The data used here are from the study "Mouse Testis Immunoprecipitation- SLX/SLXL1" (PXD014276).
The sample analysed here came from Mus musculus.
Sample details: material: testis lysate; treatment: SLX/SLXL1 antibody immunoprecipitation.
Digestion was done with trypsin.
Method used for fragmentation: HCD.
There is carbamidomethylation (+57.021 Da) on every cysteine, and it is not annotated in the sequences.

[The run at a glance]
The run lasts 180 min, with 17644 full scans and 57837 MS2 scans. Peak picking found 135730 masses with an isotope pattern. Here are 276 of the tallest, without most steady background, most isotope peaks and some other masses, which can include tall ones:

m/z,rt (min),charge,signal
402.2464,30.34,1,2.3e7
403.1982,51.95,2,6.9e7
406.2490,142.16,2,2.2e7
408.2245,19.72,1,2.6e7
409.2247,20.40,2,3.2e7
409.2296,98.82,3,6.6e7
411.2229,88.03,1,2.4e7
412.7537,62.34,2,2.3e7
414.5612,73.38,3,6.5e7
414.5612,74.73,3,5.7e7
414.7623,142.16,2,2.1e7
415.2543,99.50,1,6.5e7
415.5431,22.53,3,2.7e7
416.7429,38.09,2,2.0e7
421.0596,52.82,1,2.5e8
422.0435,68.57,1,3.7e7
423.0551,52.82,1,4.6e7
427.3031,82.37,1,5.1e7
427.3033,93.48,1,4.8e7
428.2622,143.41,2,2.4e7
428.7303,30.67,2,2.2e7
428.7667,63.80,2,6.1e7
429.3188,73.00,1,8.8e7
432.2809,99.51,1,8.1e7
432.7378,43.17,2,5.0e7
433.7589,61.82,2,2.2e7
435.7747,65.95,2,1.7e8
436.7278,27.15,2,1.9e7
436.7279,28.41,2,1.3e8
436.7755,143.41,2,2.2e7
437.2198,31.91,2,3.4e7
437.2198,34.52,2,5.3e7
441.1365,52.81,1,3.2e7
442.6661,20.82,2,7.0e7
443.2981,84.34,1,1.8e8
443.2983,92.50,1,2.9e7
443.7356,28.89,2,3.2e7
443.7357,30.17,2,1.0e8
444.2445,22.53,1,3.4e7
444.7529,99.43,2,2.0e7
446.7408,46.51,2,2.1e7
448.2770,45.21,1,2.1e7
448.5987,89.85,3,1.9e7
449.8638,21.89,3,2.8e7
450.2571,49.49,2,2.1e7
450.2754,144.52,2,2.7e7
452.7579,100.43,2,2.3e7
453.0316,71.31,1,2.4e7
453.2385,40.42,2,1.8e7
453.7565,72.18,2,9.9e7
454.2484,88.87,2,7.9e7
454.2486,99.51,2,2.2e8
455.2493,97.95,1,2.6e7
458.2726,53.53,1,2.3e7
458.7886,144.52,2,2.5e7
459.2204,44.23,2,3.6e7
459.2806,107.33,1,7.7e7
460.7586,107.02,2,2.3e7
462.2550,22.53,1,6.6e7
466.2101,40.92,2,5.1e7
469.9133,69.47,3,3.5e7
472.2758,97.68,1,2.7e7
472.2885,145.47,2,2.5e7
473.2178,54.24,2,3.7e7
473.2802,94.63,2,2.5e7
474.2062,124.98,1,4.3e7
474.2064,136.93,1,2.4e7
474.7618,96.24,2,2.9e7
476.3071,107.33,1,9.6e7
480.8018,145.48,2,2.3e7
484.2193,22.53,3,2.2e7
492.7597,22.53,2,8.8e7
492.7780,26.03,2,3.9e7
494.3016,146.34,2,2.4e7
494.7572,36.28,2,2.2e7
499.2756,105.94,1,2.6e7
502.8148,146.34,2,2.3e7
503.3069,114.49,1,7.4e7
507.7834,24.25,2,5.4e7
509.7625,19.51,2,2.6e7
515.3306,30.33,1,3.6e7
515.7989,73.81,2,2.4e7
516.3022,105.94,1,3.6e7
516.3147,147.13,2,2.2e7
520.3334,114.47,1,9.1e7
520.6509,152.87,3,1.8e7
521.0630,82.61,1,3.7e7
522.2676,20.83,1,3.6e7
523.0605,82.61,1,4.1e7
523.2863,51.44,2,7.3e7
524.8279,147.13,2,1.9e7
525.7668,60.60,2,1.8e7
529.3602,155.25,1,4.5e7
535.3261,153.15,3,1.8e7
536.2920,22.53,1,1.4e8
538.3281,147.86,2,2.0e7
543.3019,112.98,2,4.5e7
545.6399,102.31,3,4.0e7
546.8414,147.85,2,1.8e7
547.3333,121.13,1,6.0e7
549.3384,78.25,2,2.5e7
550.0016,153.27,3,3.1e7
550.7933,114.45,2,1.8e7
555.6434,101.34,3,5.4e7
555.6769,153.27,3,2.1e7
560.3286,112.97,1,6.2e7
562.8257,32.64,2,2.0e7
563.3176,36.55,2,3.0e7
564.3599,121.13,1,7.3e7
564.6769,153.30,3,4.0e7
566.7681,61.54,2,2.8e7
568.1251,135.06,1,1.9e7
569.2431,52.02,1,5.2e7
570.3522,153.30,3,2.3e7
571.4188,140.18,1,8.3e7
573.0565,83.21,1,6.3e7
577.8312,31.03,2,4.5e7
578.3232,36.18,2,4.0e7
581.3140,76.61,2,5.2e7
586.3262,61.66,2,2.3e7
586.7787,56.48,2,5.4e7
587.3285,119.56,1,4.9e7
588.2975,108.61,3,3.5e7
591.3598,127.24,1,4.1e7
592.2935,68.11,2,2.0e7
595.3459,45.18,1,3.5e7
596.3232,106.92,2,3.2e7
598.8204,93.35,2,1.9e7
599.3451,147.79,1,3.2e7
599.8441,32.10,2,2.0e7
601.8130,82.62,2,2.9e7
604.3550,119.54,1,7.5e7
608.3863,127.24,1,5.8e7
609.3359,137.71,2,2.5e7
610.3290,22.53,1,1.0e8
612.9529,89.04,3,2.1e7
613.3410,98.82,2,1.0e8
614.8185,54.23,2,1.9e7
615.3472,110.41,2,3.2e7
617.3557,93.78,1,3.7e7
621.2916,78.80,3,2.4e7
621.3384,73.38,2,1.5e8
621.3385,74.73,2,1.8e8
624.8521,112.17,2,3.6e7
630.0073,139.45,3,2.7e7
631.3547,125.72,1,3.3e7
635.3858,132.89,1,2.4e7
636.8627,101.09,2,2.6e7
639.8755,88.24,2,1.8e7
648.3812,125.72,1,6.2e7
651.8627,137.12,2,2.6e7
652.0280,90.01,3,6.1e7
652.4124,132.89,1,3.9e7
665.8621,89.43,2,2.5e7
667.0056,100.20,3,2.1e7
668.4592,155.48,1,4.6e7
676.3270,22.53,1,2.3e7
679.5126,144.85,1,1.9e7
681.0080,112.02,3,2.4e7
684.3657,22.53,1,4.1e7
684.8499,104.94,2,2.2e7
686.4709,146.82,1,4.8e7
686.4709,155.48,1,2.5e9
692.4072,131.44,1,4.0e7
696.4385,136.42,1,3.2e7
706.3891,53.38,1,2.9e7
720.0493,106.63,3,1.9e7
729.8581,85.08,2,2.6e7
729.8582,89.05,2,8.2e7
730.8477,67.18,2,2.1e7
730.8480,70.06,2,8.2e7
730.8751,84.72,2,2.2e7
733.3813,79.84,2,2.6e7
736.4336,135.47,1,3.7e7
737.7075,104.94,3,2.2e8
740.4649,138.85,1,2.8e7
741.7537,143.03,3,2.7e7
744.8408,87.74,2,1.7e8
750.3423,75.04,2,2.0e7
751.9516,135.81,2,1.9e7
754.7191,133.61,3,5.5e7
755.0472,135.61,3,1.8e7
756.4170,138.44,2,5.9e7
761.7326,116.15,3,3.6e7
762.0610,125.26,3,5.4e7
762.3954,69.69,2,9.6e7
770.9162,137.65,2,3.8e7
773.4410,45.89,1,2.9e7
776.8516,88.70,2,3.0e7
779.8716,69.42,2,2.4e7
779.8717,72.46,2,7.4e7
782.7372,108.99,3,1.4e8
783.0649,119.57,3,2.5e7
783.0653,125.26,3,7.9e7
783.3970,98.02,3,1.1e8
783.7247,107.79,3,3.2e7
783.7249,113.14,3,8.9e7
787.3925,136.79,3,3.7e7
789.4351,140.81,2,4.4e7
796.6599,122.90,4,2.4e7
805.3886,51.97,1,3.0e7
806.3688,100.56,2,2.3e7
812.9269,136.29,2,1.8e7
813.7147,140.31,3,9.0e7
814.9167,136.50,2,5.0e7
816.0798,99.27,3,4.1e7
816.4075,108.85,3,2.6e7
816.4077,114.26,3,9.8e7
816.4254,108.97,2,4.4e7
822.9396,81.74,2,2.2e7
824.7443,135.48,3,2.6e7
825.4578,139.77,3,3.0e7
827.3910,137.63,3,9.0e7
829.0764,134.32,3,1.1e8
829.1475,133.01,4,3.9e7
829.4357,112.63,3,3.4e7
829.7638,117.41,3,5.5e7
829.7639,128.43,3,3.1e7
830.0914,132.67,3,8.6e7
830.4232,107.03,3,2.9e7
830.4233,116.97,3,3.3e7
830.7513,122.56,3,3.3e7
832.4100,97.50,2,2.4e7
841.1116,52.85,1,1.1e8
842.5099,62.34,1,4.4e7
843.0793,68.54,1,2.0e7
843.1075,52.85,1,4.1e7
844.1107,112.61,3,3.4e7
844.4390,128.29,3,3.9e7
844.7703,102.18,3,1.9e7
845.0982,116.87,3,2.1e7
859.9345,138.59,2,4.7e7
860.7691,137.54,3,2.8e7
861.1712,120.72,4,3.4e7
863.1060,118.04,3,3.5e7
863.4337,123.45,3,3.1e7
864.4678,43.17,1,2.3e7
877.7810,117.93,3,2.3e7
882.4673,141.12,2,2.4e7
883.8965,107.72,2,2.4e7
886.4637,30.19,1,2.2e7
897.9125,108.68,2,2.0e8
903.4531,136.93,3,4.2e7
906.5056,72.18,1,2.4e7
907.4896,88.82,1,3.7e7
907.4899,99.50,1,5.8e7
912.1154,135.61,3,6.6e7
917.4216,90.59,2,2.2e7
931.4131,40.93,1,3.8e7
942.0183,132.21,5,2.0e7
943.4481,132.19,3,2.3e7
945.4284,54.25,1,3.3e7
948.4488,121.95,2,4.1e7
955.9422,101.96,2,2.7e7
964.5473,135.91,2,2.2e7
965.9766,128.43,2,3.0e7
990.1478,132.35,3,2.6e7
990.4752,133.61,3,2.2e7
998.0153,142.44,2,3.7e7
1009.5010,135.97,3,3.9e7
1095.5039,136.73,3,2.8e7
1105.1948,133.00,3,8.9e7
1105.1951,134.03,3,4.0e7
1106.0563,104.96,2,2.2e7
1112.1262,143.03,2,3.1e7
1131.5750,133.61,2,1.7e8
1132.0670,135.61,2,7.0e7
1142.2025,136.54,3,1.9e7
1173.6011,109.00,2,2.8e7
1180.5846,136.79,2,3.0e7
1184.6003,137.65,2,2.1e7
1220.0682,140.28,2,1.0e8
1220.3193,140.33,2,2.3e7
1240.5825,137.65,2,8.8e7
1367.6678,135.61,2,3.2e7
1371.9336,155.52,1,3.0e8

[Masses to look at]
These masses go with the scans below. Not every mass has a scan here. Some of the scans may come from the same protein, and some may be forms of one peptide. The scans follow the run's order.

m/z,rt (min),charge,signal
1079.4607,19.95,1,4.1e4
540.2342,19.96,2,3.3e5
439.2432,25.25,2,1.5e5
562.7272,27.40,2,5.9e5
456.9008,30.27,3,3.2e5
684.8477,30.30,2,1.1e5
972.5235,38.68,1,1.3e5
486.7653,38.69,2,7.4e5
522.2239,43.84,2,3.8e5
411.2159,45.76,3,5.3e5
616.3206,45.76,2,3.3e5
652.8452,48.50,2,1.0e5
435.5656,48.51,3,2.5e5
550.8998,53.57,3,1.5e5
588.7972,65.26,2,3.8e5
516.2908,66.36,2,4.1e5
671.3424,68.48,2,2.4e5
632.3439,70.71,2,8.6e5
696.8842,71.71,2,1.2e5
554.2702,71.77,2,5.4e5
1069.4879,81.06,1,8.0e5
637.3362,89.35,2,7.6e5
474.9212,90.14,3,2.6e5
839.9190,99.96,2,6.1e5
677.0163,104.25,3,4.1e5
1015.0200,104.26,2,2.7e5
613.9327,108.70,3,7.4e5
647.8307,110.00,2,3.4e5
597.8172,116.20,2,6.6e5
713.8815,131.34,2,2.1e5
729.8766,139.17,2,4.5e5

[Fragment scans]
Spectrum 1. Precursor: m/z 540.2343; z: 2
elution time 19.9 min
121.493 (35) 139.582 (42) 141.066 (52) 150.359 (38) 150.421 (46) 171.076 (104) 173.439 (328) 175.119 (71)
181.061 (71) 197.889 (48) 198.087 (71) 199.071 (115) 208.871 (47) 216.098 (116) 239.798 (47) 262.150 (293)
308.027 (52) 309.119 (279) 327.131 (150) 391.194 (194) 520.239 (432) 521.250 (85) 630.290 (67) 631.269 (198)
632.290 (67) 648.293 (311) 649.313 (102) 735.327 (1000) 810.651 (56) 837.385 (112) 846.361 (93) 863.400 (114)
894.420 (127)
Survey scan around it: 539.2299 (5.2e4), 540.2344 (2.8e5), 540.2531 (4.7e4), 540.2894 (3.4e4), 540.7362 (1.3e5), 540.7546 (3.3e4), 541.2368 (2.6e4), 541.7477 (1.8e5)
Peptide: ESQSQEESR [99%]
Interpreted peaks: 175.119 = y1; 198.087 = internal SQ-H2O; 199.071 = b2-H2O; 216.098 = internal SQ; 262.150 = y2; 327.131 = b3-H2O; 391.194 = y3; 520.239 = y4; 630.290 = y5-H2O; 631.269 = y5-NH3; 648.293 = y5; 735.327 = y6; 846.361 = y7-NH3; 863.400 = y7

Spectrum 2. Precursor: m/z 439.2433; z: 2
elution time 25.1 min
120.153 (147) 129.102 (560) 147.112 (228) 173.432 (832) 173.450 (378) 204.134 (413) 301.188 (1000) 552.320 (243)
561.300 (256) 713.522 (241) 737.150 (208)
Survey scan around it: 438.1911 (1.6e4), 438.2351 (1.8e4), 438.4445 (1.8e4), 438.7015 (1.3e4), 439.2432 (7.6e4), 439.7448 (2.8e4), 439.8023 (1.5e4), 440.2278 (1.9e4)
Peptide: KSTPYPGK [99%]
Interpreted peaks: 129.102 = y1-H2O; 147.112 = y1; 204.134 = y2; 301.188 = y3; 561.300 = y5

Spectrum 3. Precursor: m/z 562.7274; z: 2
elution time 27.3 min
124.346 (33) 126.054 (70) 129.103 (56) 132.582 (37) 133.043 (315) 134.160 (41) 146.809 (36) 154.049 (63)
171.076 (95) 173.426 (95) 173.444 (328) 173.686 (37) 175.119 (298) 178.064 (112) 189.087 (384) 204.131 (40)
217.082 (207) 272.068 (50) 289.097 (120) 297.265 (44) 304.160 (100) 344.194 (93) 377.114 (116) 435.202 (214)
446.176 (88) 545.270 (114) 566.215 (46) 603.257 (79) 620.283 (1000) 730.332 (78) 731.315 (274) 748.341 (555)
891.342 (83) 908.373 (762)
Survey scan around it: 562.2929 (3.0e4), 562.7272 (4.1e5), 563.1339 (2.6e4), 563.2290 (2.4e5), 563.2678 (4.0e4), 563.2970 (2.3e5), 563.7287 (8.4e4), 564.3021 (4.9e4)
Peptide: SECQGQMER [99%]
Interpreted peaks: 133.043 = imm. C(cam); 175.119 = y1; 189.087 = a2; 217.082 = b2; 289.097 = internal CQ; 304.160 = y2; 377.114 = b3; 435.202 = y3; 446.176 = y7-NH3^2+; 603.257 = y5-NH3; 620.283 = y5; 730.332 = y6-H2O; 731.315 = y6-NH3; 748.341 = y6; 891.342 = y7-NH3; 908.373 = y7

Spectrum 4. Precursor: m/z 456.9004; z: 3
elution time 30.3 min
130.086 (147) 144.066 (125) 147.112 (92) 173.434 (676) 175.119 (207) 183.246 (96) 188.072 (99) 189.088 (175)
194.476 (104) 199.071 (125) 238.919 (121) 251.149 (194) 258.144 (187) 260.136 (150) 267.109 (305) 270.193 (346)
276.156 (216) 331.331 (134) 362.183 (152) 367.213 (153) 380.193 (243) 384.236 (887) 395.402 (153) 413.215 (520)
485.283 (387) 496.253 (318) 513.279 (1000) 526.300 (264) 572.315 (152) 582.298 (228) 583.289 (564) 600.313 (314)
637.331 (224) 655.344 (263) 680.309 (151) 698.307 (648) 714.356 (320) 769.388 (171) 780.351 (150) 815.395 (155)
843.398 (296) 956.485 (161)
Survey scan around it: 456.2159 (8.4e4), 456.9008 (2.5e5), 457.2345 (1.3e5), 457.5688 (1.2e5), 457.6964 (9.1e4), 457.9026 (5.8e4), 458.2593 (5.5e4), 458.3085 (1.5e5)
Peptide: RLNESNELHEK [99%]
Interpreted peaks: 130.086 = y1-NH3; 147.112 = y1; 251.149 = internal LH; 258.144 = y2-H2O; 267.109 = internal HE; 270.193 = b2; 276.156 = y2; 362.183 = internal ELH-H2O; 367.213 = b3-NH3; 380.193 = internal ELH; 384.236 = b3; 413.215 = y3; 485.283 = a4; 496.253 = b4-NH3; 513.279 = b4; 526.300 = y4; 572.315 = a5; 582.298 = b5-H2O; 583.289 = b5-NH3; 600.313 = b5; 637.331 = y5-H2O; 655.344 = y5; 714.356 = b6; 769.388 = y6; 843.398 = b7; 956.485 = b8

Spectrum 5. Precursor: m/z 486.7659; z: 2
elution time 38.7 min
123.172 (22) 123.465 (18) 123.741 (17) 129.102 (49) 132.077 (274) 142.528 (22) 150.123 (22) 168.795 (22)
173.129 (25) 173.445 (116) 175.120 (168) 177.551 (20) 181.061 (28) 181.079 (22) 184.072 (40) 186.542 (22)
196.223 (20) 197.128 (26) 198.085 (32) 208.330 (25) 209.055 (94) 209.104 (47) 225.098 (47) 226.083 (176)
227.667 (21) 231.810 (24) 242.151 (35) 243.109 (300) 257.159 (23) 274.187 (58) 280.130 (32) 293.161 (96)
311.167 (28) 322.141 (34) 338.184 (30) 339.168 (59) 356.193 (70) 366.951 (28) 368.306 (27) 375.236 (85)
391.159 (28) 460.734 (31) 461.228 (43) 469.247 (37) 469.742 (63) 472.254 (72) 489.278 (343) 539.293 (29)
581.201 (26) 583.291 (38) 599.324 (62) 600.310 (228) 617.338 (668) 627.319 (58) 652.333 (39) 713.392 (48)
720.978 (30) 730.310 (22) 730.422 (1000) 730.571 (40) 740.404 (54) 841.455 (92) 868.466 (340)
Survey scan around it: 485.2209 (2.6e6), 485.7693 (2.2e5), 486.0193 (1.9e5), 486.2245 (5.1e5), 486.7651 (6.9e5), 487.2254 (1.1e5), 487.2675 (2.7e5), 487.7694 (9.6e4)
Peptide: NQLQNTVR [99%]
Interpreted peaks: 175.120 = y1; 225.098 = b2-H2O; 226.083 = b2-NH3; 242.151 = internal QL; 243.109 = b2; 257.159 = y2-NH3; 274.187 = y2; 338.184 = b3-H2O; 339.168 = b3-NH3; 356.193 = b3; 375.236 = y3; 472.254 = y4-NH3; 489.278 = y4; 599.324 = y5-H2O; 600.310 = y5-NH3; 617.338 = y5; 713.392 = y6-NH3; 730.422 = y6; 841.455 = y7-NH3

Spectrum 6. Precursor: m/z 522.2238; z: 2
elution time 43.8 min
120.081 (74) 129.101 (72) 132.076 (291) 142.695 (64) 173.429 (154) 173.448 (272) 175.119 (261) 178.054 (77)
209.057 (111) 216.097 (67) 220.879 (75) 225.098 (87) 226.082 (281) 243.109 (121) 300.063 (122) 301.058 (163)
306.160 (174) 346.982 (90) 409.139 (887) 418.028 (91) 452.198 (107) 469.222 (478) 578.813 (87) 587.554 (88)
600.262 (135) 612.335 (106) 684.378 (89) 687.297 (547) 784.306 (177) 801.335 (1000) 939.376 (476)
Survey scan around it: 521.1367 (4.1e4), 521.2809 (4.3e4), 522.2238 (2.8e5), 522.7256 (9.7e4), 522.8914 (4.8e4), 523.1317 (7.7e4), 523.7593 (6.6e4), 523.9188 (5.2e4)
Peptide: NQNSMYMR [99%]
Interpreted peaks: 175.119 = y1; 225.098 = b2-H2O; 226.082 = b2-NH3; 243.109 = b2; 306.160 = y2; 452.198 = y3-NH3; 469.222 = y3; 600.262 = y4; 687.297 = y5; 784.306 = y6-NH3; 801.335 = y6

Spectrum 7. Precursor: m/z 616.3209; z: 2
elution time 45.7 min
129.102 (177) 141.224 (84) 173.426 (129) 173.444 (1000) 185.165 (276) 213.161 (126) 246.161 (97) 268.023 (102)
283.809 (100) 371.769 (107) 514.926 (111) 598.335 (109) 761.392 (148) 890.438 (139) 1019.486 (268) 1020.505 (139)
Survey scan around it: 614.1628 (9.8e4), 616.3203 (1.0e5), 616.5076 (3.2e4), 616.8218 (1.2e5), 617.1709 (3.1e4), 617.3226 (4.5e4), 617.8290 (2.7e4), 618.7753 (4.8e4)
Peptide: VLEEYSHQVK [90%]
Interpreted peaks: 129.102 = y1-H2O; 185.165 = a2; 213.161 = b2; 598.335 = y5; 761.392 = y6; 890.438 = y7; 1019.486 = y8

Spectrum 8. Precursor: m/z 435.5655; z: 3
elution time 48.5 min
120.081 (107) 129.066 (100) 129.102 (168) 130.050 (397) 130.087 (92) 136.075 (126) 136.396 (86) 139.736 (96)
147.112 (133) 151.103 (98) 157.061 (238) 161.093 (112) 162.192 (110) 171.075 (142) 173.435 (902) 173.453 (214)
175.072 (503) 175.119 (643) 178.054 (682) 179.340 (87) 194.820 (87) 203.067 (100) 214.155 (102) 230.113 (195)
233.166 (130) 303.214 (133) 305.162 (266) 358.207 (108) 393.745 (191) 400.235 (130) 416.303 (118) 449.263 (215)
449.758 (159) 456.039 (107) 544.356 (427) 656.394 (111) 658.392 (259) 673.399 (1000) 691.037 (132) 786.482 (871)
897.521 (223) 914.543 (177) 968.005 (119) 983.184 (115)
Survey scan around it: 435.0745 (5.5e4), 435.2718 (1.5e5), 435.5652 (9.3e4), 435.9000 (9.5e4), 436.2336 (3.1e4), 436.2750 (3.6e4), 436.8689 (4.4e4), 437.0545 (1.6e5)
Peptide: DSSTQIEQLRK [99%]
Interpreted peaks: 129.102 = y1-H2O; 130.087 = y1-NH3; 147.112 = y1; 175.072 = a2; 203.067 = b2; 303.214 = y2; 393.745 = y6^2+; 416.303 = y3; 449.263 = y7-NH3^2+; 544.356 = y4; 673.399 = y5; 786.482 = y6; 897.521 = y7-NH3; 914.543 = y7

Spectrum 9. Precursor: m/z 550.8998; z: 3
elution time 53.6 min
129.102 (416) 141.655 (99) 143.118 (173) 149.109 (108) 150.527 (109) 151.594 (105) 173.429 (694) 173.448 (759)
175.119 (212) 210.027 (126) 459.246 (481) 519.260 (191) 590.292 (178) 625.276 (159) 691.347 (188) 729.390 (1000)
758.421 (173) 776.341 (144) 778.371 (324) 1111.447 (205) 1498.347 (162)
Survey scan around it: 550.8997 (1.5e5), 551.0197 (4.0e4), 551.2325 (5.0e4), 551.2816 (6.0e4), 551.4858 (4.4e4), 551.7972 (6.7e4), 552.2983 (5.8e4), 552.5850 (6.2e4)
Peptide: ICEHDSMSTMHFR [99%]
Interpreted peaks: 175.119 = y1; 459.246 = y3; 590.292 = y4; 691.347 = y5; 778.371 = y6; 1111.447 = y9

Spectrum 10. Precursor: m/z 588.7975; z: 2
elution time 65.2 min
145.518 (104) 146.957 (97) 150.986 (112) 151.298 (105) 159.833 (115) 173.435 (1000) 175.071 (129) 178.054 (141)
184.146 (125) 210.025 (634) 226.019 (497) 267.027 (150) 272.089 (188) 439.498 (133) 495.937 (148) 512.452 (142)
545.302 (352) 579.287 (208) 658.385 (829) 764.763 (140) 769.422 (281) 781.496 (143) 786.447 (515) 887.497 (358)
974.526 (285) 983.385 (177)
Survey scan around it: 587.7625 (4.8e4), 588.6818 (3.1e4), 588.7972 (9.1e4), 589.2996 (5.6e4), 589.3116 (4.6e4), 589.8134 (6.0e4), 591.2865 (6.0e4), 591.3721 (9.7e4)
Against scan 8, the neutral mass is about 128.09 Da lighter. Moved by the same mass: scan 8's y5 to 545.302 (y4 here), y6 to 658.385 (y5 here), y7 to 786.447 (y6 here).
Peptide: DSSTQIEQLR [99%]
Interpreted peaks: 175.071 = a2; 272.089 = b3-H2O; 545.302 = y4; 658.385 = y5; 769.422 = y6-NH3; 786.447 = y6; 887.497 = y7; 974.526 = y8

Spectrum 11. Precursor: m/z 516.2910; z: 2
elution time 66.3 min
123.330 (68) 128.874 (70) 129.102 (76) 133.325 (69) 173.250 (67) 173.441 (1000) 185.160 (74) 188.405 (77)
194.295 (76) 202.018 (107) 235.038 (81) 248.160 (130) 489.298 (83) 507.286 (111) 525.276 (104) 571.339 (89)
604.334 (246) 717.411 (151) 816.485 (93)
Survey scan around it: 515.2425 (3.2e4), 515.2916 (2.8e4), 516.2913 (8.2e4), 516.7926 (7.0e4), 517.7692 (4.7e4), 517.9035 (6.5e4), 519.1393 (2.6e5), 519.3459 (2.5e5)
Peptide: QSVIDLQTK [99%]
Interpreted peaks: 129.102 = y1-H2O; 248.160 = y2; 489.298 = y4; 507.286 = precursor-H2O^2+; 525.276 = b5-H2O; 604.334 = y5; 717.411 = y6; 816.485 = y7

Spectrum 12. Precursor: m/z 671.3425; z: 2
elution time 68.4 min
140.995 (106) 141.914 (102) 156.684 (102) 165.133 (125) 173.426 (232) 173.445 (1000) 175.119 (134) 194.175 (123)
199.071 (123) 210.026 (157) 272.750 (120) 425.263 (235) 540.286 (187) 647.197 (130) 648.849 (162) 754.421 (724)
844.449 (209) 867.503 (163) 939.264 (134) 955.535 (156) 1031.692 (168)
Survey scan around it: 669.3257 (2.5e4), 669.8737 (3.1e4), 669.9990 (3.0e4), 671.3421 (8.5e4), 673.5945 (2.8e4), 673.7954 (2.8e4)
Peptide: DTGNSITIDHLR [90%]
Interpreted peaks: 175.119 = y1; 199.071 = b2-H2O; 425.263 = y3; 540.286 = y4; 754.421 = y6; 867.503 = y7

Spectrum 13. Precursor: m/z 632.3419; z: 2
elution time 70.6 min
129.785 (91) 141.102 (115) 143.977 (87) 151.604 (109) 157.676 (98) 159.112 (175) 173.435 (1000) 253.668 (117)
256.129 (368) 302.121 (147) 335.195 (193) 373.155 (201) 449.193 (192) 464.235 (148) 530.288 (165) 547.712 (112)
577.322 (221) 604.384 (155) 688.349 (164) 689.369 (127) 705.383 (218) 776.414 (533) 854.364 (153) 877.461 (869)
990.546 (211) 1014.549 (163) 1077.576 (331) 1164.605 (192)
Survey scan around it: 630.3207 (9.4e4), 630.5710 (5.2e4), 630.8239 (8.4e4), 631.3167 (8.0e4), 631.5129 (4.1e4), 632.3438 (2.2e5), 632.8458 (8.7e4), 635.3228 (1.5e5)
Peptide: VSSLTAQLESTK [99%]
Interpreted peaks: 159.112 = a2; 256.129 = b3-H2O; 335.195 = y3; 464.235 = y4; 530.288 = y10-H2O^2+; 577.322 = y5; 688.349 = y6-NH3; 705.383 = y6; 776.414 = y7; 877.461 = y8; 990.546 = y9; 1077.576 = y10; 1164.605 = y11

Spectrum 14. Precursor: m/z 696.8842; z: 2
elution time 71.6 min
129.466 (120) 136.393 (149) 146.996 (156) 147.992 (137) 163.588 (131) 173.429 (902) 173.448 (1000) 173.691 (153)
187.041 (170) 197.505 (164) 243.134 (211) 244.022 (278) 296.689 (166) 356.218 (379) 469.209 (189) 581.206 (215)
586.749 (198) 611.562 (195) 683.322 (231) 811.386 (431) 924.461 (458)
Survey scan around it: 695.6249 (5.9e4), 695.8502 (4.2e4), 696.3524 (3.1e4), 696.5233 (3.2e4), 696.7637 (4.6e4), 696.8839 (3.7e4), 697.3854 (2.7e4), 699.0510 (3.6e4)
Peptide: IELLLQQHQDR [99%]
Interpreted peaks: 243.134 = b2; 356.218 = b3; 683.322 = y5; 811.386 = y6; 924.461 = y7

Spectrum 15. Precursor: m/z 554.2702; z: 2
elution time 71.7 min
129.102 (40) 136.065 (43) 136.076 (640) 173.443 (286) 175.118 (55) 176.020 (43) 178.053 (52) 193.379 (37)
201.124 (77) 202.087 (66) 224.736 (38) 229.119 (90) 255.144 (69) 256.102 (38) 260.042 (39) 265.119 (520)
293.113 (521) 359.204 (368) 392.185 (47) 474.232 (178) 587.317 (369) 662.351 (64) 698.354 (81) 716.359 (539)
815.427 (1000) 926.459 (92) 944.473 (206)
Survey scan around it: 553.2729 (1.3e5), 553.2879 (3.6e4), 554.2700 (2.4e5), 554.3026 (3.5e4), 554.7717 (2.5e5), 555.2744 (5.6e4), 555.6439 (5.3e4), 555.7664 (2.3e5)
Peptide: YEVELDSPR [99%]
Interpreted peaks: 136.076 = imm. Y; 175.118 = y1; 201.124 = internal EV-CO; 229.119 = internal EV; 255.144 = y2-NH3; 265.119 = a2; 293.113 = b2; 359.204 = y3; 392.185 = b3; 474.232 = y4; 587.317 = y5; 698.354 = y6-H2O; 716.359 = y6; 815.427 = y7; 926.459 = y8-H2O; 944.473 = y8

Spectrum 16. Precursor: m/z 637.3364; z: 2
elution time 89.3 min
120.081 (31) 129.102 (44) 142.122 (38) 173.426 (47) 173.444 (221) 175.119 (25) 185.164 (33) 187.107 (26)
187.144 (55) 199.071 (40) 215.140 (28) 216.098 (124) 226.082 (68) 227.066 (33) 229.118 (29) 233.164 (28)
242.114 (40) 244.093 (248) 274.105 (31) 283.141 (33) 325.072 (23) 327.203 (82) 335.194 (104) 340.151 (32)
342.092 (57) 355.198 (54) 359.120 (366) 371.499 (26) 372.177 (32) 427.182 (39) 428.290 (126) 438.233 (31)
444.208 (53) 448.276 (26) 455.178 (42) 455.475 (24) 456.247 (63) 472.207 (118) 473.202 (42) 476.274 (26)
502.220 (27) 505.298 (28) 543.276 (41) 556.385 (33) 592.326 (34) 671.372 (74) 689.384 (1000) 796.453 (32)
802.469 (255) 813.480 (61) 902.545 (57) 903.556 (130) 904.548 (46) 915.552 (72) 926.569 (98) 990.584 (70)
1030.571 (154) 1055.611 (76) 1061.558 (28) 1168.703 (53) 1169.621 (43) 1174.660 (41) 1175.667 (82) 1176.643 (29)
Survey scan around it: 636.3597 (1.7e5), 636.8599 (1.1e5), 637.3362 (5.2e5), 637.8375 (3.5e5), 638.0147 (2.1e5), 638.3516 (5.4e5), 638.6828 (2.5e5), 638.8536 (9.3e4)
Peptide: NEDLLPSGITSK [99%]
Interpreted peaks: 129.102 = y1-H2O; 216.098 = a2; 226.082 = b2-H2O; 227.066 = b2-NH3; 229.118 = internal DL; 242.114 = internal PSG; 244.093 = b2; 335.194 = y3; 342.092 = b3-NH3; 355.198 = internal LPSG; 359.120 = b3; 444.208 = a4; 448.276 = y4; 455.178 = b4-NH3; 456.247 = internal PSGIT; 472.207 = b4; 505.298 = y5; 543.276 = internal PSGITS; 592.326 = y6; 671.372 = y7-H2O; 689.384 = y7; 802.469 = y8; 915.552 = y9; 1030.571 = y10
Probable co-eluting peptide: LTGDVEELEIQEKPALK, 3+, precursor 638.02. Ions: 215.140 = b2; 428.290 = y4; 556.385 = y5; 813.480 = y7; 926.569 = y8; 1055.611 = y9; 1168.703 = y10

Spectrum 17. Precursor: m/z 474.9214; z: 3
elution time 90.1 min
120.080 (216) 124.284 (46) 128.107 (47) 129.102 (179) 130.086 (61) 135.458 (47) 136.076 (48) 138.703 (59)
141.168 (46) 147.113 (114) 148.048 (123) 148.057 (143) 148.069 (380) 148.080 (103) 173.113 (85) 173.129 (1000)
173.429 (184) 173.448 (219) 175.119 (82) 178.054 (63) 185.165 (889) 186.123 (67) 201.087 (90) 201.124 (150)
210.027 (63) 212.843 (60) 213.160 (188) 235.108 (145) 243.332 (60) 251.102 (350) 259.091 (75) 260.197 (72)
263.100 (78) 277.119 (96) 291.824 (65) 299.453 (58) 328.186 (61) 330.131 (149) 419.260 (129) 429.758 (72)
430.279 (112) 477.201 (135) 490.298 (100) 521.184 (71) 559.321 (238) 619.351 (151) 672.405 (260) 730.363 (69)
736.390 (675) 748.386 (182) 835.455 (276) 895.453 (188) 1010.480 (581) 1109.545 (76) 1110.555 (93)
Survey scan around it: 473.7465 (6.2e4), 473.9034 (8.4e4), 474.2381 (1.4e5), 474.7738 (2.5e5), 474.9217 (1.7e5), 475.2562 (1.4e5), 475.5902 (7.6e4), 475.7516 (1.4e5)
Peptide: SILVDFEEASGKK [99%]
Interpreted peaks: 120.080 = imm. F; 129.102 = y1-H2O; 130.086 = y1-NH3; 147.113 = y1; 173.129 = a2; 201.124 = b2; 328.186 = internal LVD; 330.131 = internal EEA; 419.260 = y4; 477.201 = internal FEEA; 490.298 = y5; 730.363 = y7-H2O; 748.386 = y7; 895.453 = y8; 1010.480 = y9; 1109.545 = y10; 1110.555 = y10 iso1

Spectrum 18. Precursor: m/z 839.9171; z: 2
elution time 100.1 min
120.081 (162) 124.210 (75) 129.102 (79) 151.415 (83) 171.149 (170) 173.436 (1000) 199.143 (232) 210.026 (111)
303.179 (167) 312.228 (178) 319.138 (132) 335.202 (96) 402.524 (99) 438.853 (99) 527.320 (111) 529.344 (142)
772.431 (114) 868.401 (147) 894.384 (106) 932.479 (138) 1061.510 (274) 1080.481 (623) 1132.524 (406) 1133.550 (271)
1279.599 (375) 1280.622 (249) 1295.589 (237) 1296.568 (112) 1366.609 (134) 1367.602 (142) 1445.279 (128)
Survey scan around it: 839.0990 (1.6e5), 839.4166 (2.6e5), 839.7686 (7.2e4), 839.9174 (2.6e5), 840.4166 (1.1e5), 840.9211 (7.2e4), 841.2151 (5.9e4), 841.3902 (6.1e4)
Peptide: ASLQFAECQDIIQR [99%]
Interpreted peaks: 120.081 = imm. F; 303.179 = y2; 529.344 = y4; 772.431 = y6; 932.479 = y7; 1061.510 = y8; 1132.524 = y9; 1279.599 = y10
Probable co-eluting peptide: VVLASQPDLECGFSR, 2+, precursor 839.42. Ions: 199.143 = b2; 312.228 = b3; 868.401 = y7; 1080.481 = y9; 1366.609 = y12

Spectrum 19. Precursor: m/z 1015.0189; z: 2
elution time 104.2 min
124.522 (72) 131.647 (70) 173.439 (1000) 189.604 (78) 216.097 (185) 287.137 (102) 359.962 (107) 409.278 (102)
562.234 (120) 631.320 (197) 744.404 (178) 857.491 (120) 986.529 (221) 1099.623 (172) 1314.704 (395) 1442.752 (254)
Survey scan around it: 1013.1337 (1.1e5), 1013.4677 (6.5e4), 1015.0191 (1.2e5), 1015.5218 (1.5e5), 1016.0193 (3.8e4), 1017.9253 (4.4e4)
Peptide: SQANSVQSQLEIIQEQAR [99%]
Interpreted peaks: 216.097 = b2; 287.137 = b3; 631.320 = y5; 744.404 = y6; 857.491 = y7; 986.529 = y8; 1099.623 = y9; 1314.704 = y11; 1442.752 = y12

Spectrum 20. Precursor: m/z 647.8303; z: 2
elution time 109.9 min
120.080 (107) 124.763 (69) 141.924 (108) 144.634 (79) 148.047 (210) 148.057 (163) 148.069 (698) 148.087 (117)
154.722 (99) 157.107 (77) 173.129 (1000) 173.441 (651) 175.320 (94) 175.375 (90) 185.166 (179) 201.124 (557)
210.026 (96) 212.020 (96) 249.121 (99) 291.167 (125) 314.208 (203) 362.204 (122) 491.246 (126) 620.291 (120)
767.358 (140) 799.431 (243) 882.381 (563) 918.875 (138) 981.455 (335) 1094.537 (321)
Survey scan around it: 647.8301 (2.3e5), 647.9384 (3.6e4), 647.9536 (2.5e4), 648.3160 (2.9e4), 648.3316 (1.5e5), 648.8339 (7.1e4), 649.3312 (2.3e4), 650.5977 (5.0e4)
Against scan 17, this peptide measures about 128.10 Da lighter. The peaks in common include scan 17's b2. Shifted by that mass: scan 17's y4 to 291.167 (y3 here), y5 to 362.204 (y4 here), y7 to 620.291 (y6 here), y8 to 767.358 (y7 here), y9 to 882.381 (y8 here).
Peptide: SILVDFEEASGK [99%]
Interpreted peaks: 120.080 = imm. F; 173.129 = a2; 201.124 = b2; 291.167 = y3; 314.208 = b3; 362.204 = y4; 491.246 = y5; 620.291 = y6; 767.358 = y7; 882.381 = y8; 981.455 = y9; 1094.537 = y10

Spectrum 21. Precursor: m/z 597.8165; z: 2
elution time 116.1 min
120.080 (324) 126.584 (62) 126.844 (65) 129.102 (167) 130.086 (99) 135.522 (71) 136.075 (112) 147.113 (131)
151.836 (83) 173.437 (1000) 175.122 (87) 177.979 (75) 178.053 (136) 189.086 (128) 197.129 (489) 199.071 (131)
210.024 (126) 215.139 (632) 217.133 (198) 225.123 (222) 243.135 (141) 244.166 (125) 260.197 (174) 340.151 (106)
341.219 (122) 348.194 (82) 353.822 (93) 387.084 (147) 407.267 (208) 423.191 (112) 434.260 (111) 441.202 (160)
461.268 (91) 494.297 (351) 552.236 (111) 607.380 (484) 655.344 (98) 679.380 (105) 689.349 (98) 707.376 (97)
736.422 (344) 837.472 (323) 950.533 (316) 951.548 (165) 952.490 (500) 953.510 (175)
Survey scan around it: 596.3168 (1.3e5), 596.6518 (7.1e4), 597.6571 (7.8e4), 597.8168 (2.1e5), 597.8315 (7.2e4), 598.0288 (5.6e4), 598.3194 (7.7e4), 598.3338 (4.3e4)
Peptide: ELDTEISFLK [99%]
Interpreted peaks: 120.080 = imm. F; 129.102 = y1-H2O; 130.086 = y1-NH3; 147.113 = y1; 215.139 = a2; 225.123 = b2-H2O; 243.135 = b2; 260.197 = y2; 340.151 = b3-H2O; 348.194 = internal ISF; 407.267 = y3; 441.202 = b4-H2O; 494.297 = y4; 607.380 = y5; 736.422 = y6; 837.472 = y7; 952.490 = y8

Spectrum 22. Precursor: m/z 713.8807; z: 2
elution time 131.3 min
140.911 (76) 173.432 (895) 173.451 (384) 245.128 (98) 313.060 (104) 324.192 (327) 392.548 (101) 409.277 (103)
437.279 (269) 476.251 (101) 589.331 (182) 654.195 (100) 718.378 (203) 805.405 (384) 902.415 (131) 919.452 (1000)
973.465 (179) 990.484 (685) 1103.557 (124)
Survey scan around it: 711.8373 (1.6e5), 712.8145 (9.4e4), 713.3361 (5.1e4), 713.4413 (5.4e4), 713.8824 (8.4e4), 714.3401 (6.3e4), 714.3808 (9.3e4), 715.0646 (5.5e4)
Peptide: [Gln->pyro-Glu]-QLVLANSELTEAR [99%]
Interpreted peaks: 324.192 = b3; 437.279 = b4; 476.251 = y4; 589.331 = y5; 718.378 = y6; 805.405 = y7; 902.415 = y8-NH3; 919.452 = y8; 973.465 = y9-NH3; 990.484 = y9; 1103.557 = y10

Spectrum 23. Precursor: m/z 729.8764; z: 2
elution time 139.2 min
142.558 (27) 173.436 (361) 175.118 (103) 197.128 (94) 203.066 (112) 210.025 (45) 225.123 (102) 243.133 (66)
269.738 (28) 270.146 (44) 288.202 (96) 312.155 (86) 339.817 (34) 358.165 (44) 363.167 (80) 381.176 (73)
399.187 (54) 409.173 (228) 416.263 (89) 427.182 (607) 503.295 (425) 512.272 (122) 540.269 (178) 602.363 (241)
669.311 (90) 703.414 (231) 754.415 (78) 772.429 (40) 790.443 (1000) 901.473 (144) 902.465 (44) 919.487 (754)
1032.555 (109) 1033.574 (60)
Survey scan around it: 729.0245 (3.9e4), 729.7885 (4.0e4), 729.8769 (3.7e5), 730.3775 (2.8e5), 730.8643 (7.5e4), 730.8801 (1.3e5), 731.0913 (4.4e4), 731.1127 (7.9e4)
Peptide: [Gln->pyro-Glu]-QLSDLESTVSQLR [99%]
Interpreted peaks: 175.118 = y1; 197.128 = a2; 203.066 = internal SD; 225.123 = b2; 243.133 = internal LE; 288.202 = y2; 312.155 = b3; 399.187 = a4; 409.173 = b4-H2O; 416.263 = y3; 427.182 = b4; 503.295 = y4; 512.272 = a5; 540.269 = b5; 602.363 = y5; 669.311 = b6; 703.414 = y6; 772.429 = y7-H2O; 790.443 = y7; 901.473 = y8-H2O; 902.465 = y8-NH3; 919.487 = y8; 1032.555 = y9

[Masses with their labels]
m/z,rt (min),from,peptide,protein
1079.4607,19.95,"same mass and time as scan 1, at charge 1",ESQSQEESR,Ccdc158
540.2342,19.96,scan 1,ESQSQEESR,Ccdc158
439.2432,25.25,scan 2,KSTPYPGK,Ccdc158
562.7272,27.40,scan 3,SECQGQMER,Ccdc158
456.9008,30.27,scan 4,RLNESNELHEK,Ccdc158
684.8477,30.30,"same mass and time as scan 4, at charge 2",RLNESNELHEK,Ccdc158
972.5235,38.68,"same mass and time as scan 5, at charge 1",NQLQNTVR,Ccdc158
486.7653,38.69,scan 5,NQLQNTVR,Ccdc158
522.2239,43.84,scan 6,NQNSMYMR,Ccdc158
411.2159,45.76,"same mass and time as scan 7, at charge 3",VLEEYSHQVK,Ccdc158
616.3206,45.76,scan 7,VLEEYSHQVK,Ccdc158
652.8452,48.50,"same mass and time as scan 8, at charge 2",DSSTQIEQLRK,Ccdc158
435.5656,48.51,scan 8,DSSTQIEQLRK,Ccdc158
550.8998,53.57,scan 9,ICEHDSMSTMHFR,Ccdc158
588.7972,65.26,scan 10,DSSTQIEQLR,Ccdc158
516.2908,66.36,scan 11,QSVIDLQTK,Ccdc158
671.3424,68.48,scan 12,DTGNSITIDHLR,Ccdc158
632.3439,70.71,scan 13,VSSLTAQLESTK,Ccdc158
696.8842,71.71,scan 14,IELLLQQHQDR,Ccdc158
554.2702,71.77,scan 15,YEVELDSPR,Ccdc158
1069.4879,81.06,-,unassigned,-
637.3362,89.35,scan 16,NEDLLPSGITSK,Ccdc158
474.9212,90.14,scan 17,SILVDFEEASGKK,Ccdc158
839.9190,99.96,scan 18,ASLQFAECQDIIQR,a variant or close relative of Ccdc158
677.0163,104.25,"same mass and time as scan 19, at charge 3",SQANSVQSQLEIIQEQAR,Ccdc158
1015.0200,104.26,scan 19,SQANSVQSQLEIIQEQAR,Ccdc158
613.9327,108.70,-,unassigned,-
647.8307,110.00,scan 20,SILVDFEEASGK,Ccdc158
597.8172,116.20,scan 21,ELDTEISFLK,Ccdc158
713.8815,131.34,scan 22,[Gln->pyro-Glu]-QLVLANSELTEAR,Ccdc158
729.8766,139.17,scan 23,[Gln->pyro-Glu]-QLSDLESTVSQLR,Ccdc158

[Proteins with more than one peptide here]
- Scans 1, 2, 3, 4, 5, 6, 7, 8, 9, 10, 11, 12, 13, 14, 15, 16, 17, 18, 19, 20, 21, 22 and 23: 23 peptides of Coiled-coil domain-containing protein 158 (Ccdc158, Q8CDI6) or of its close relatives.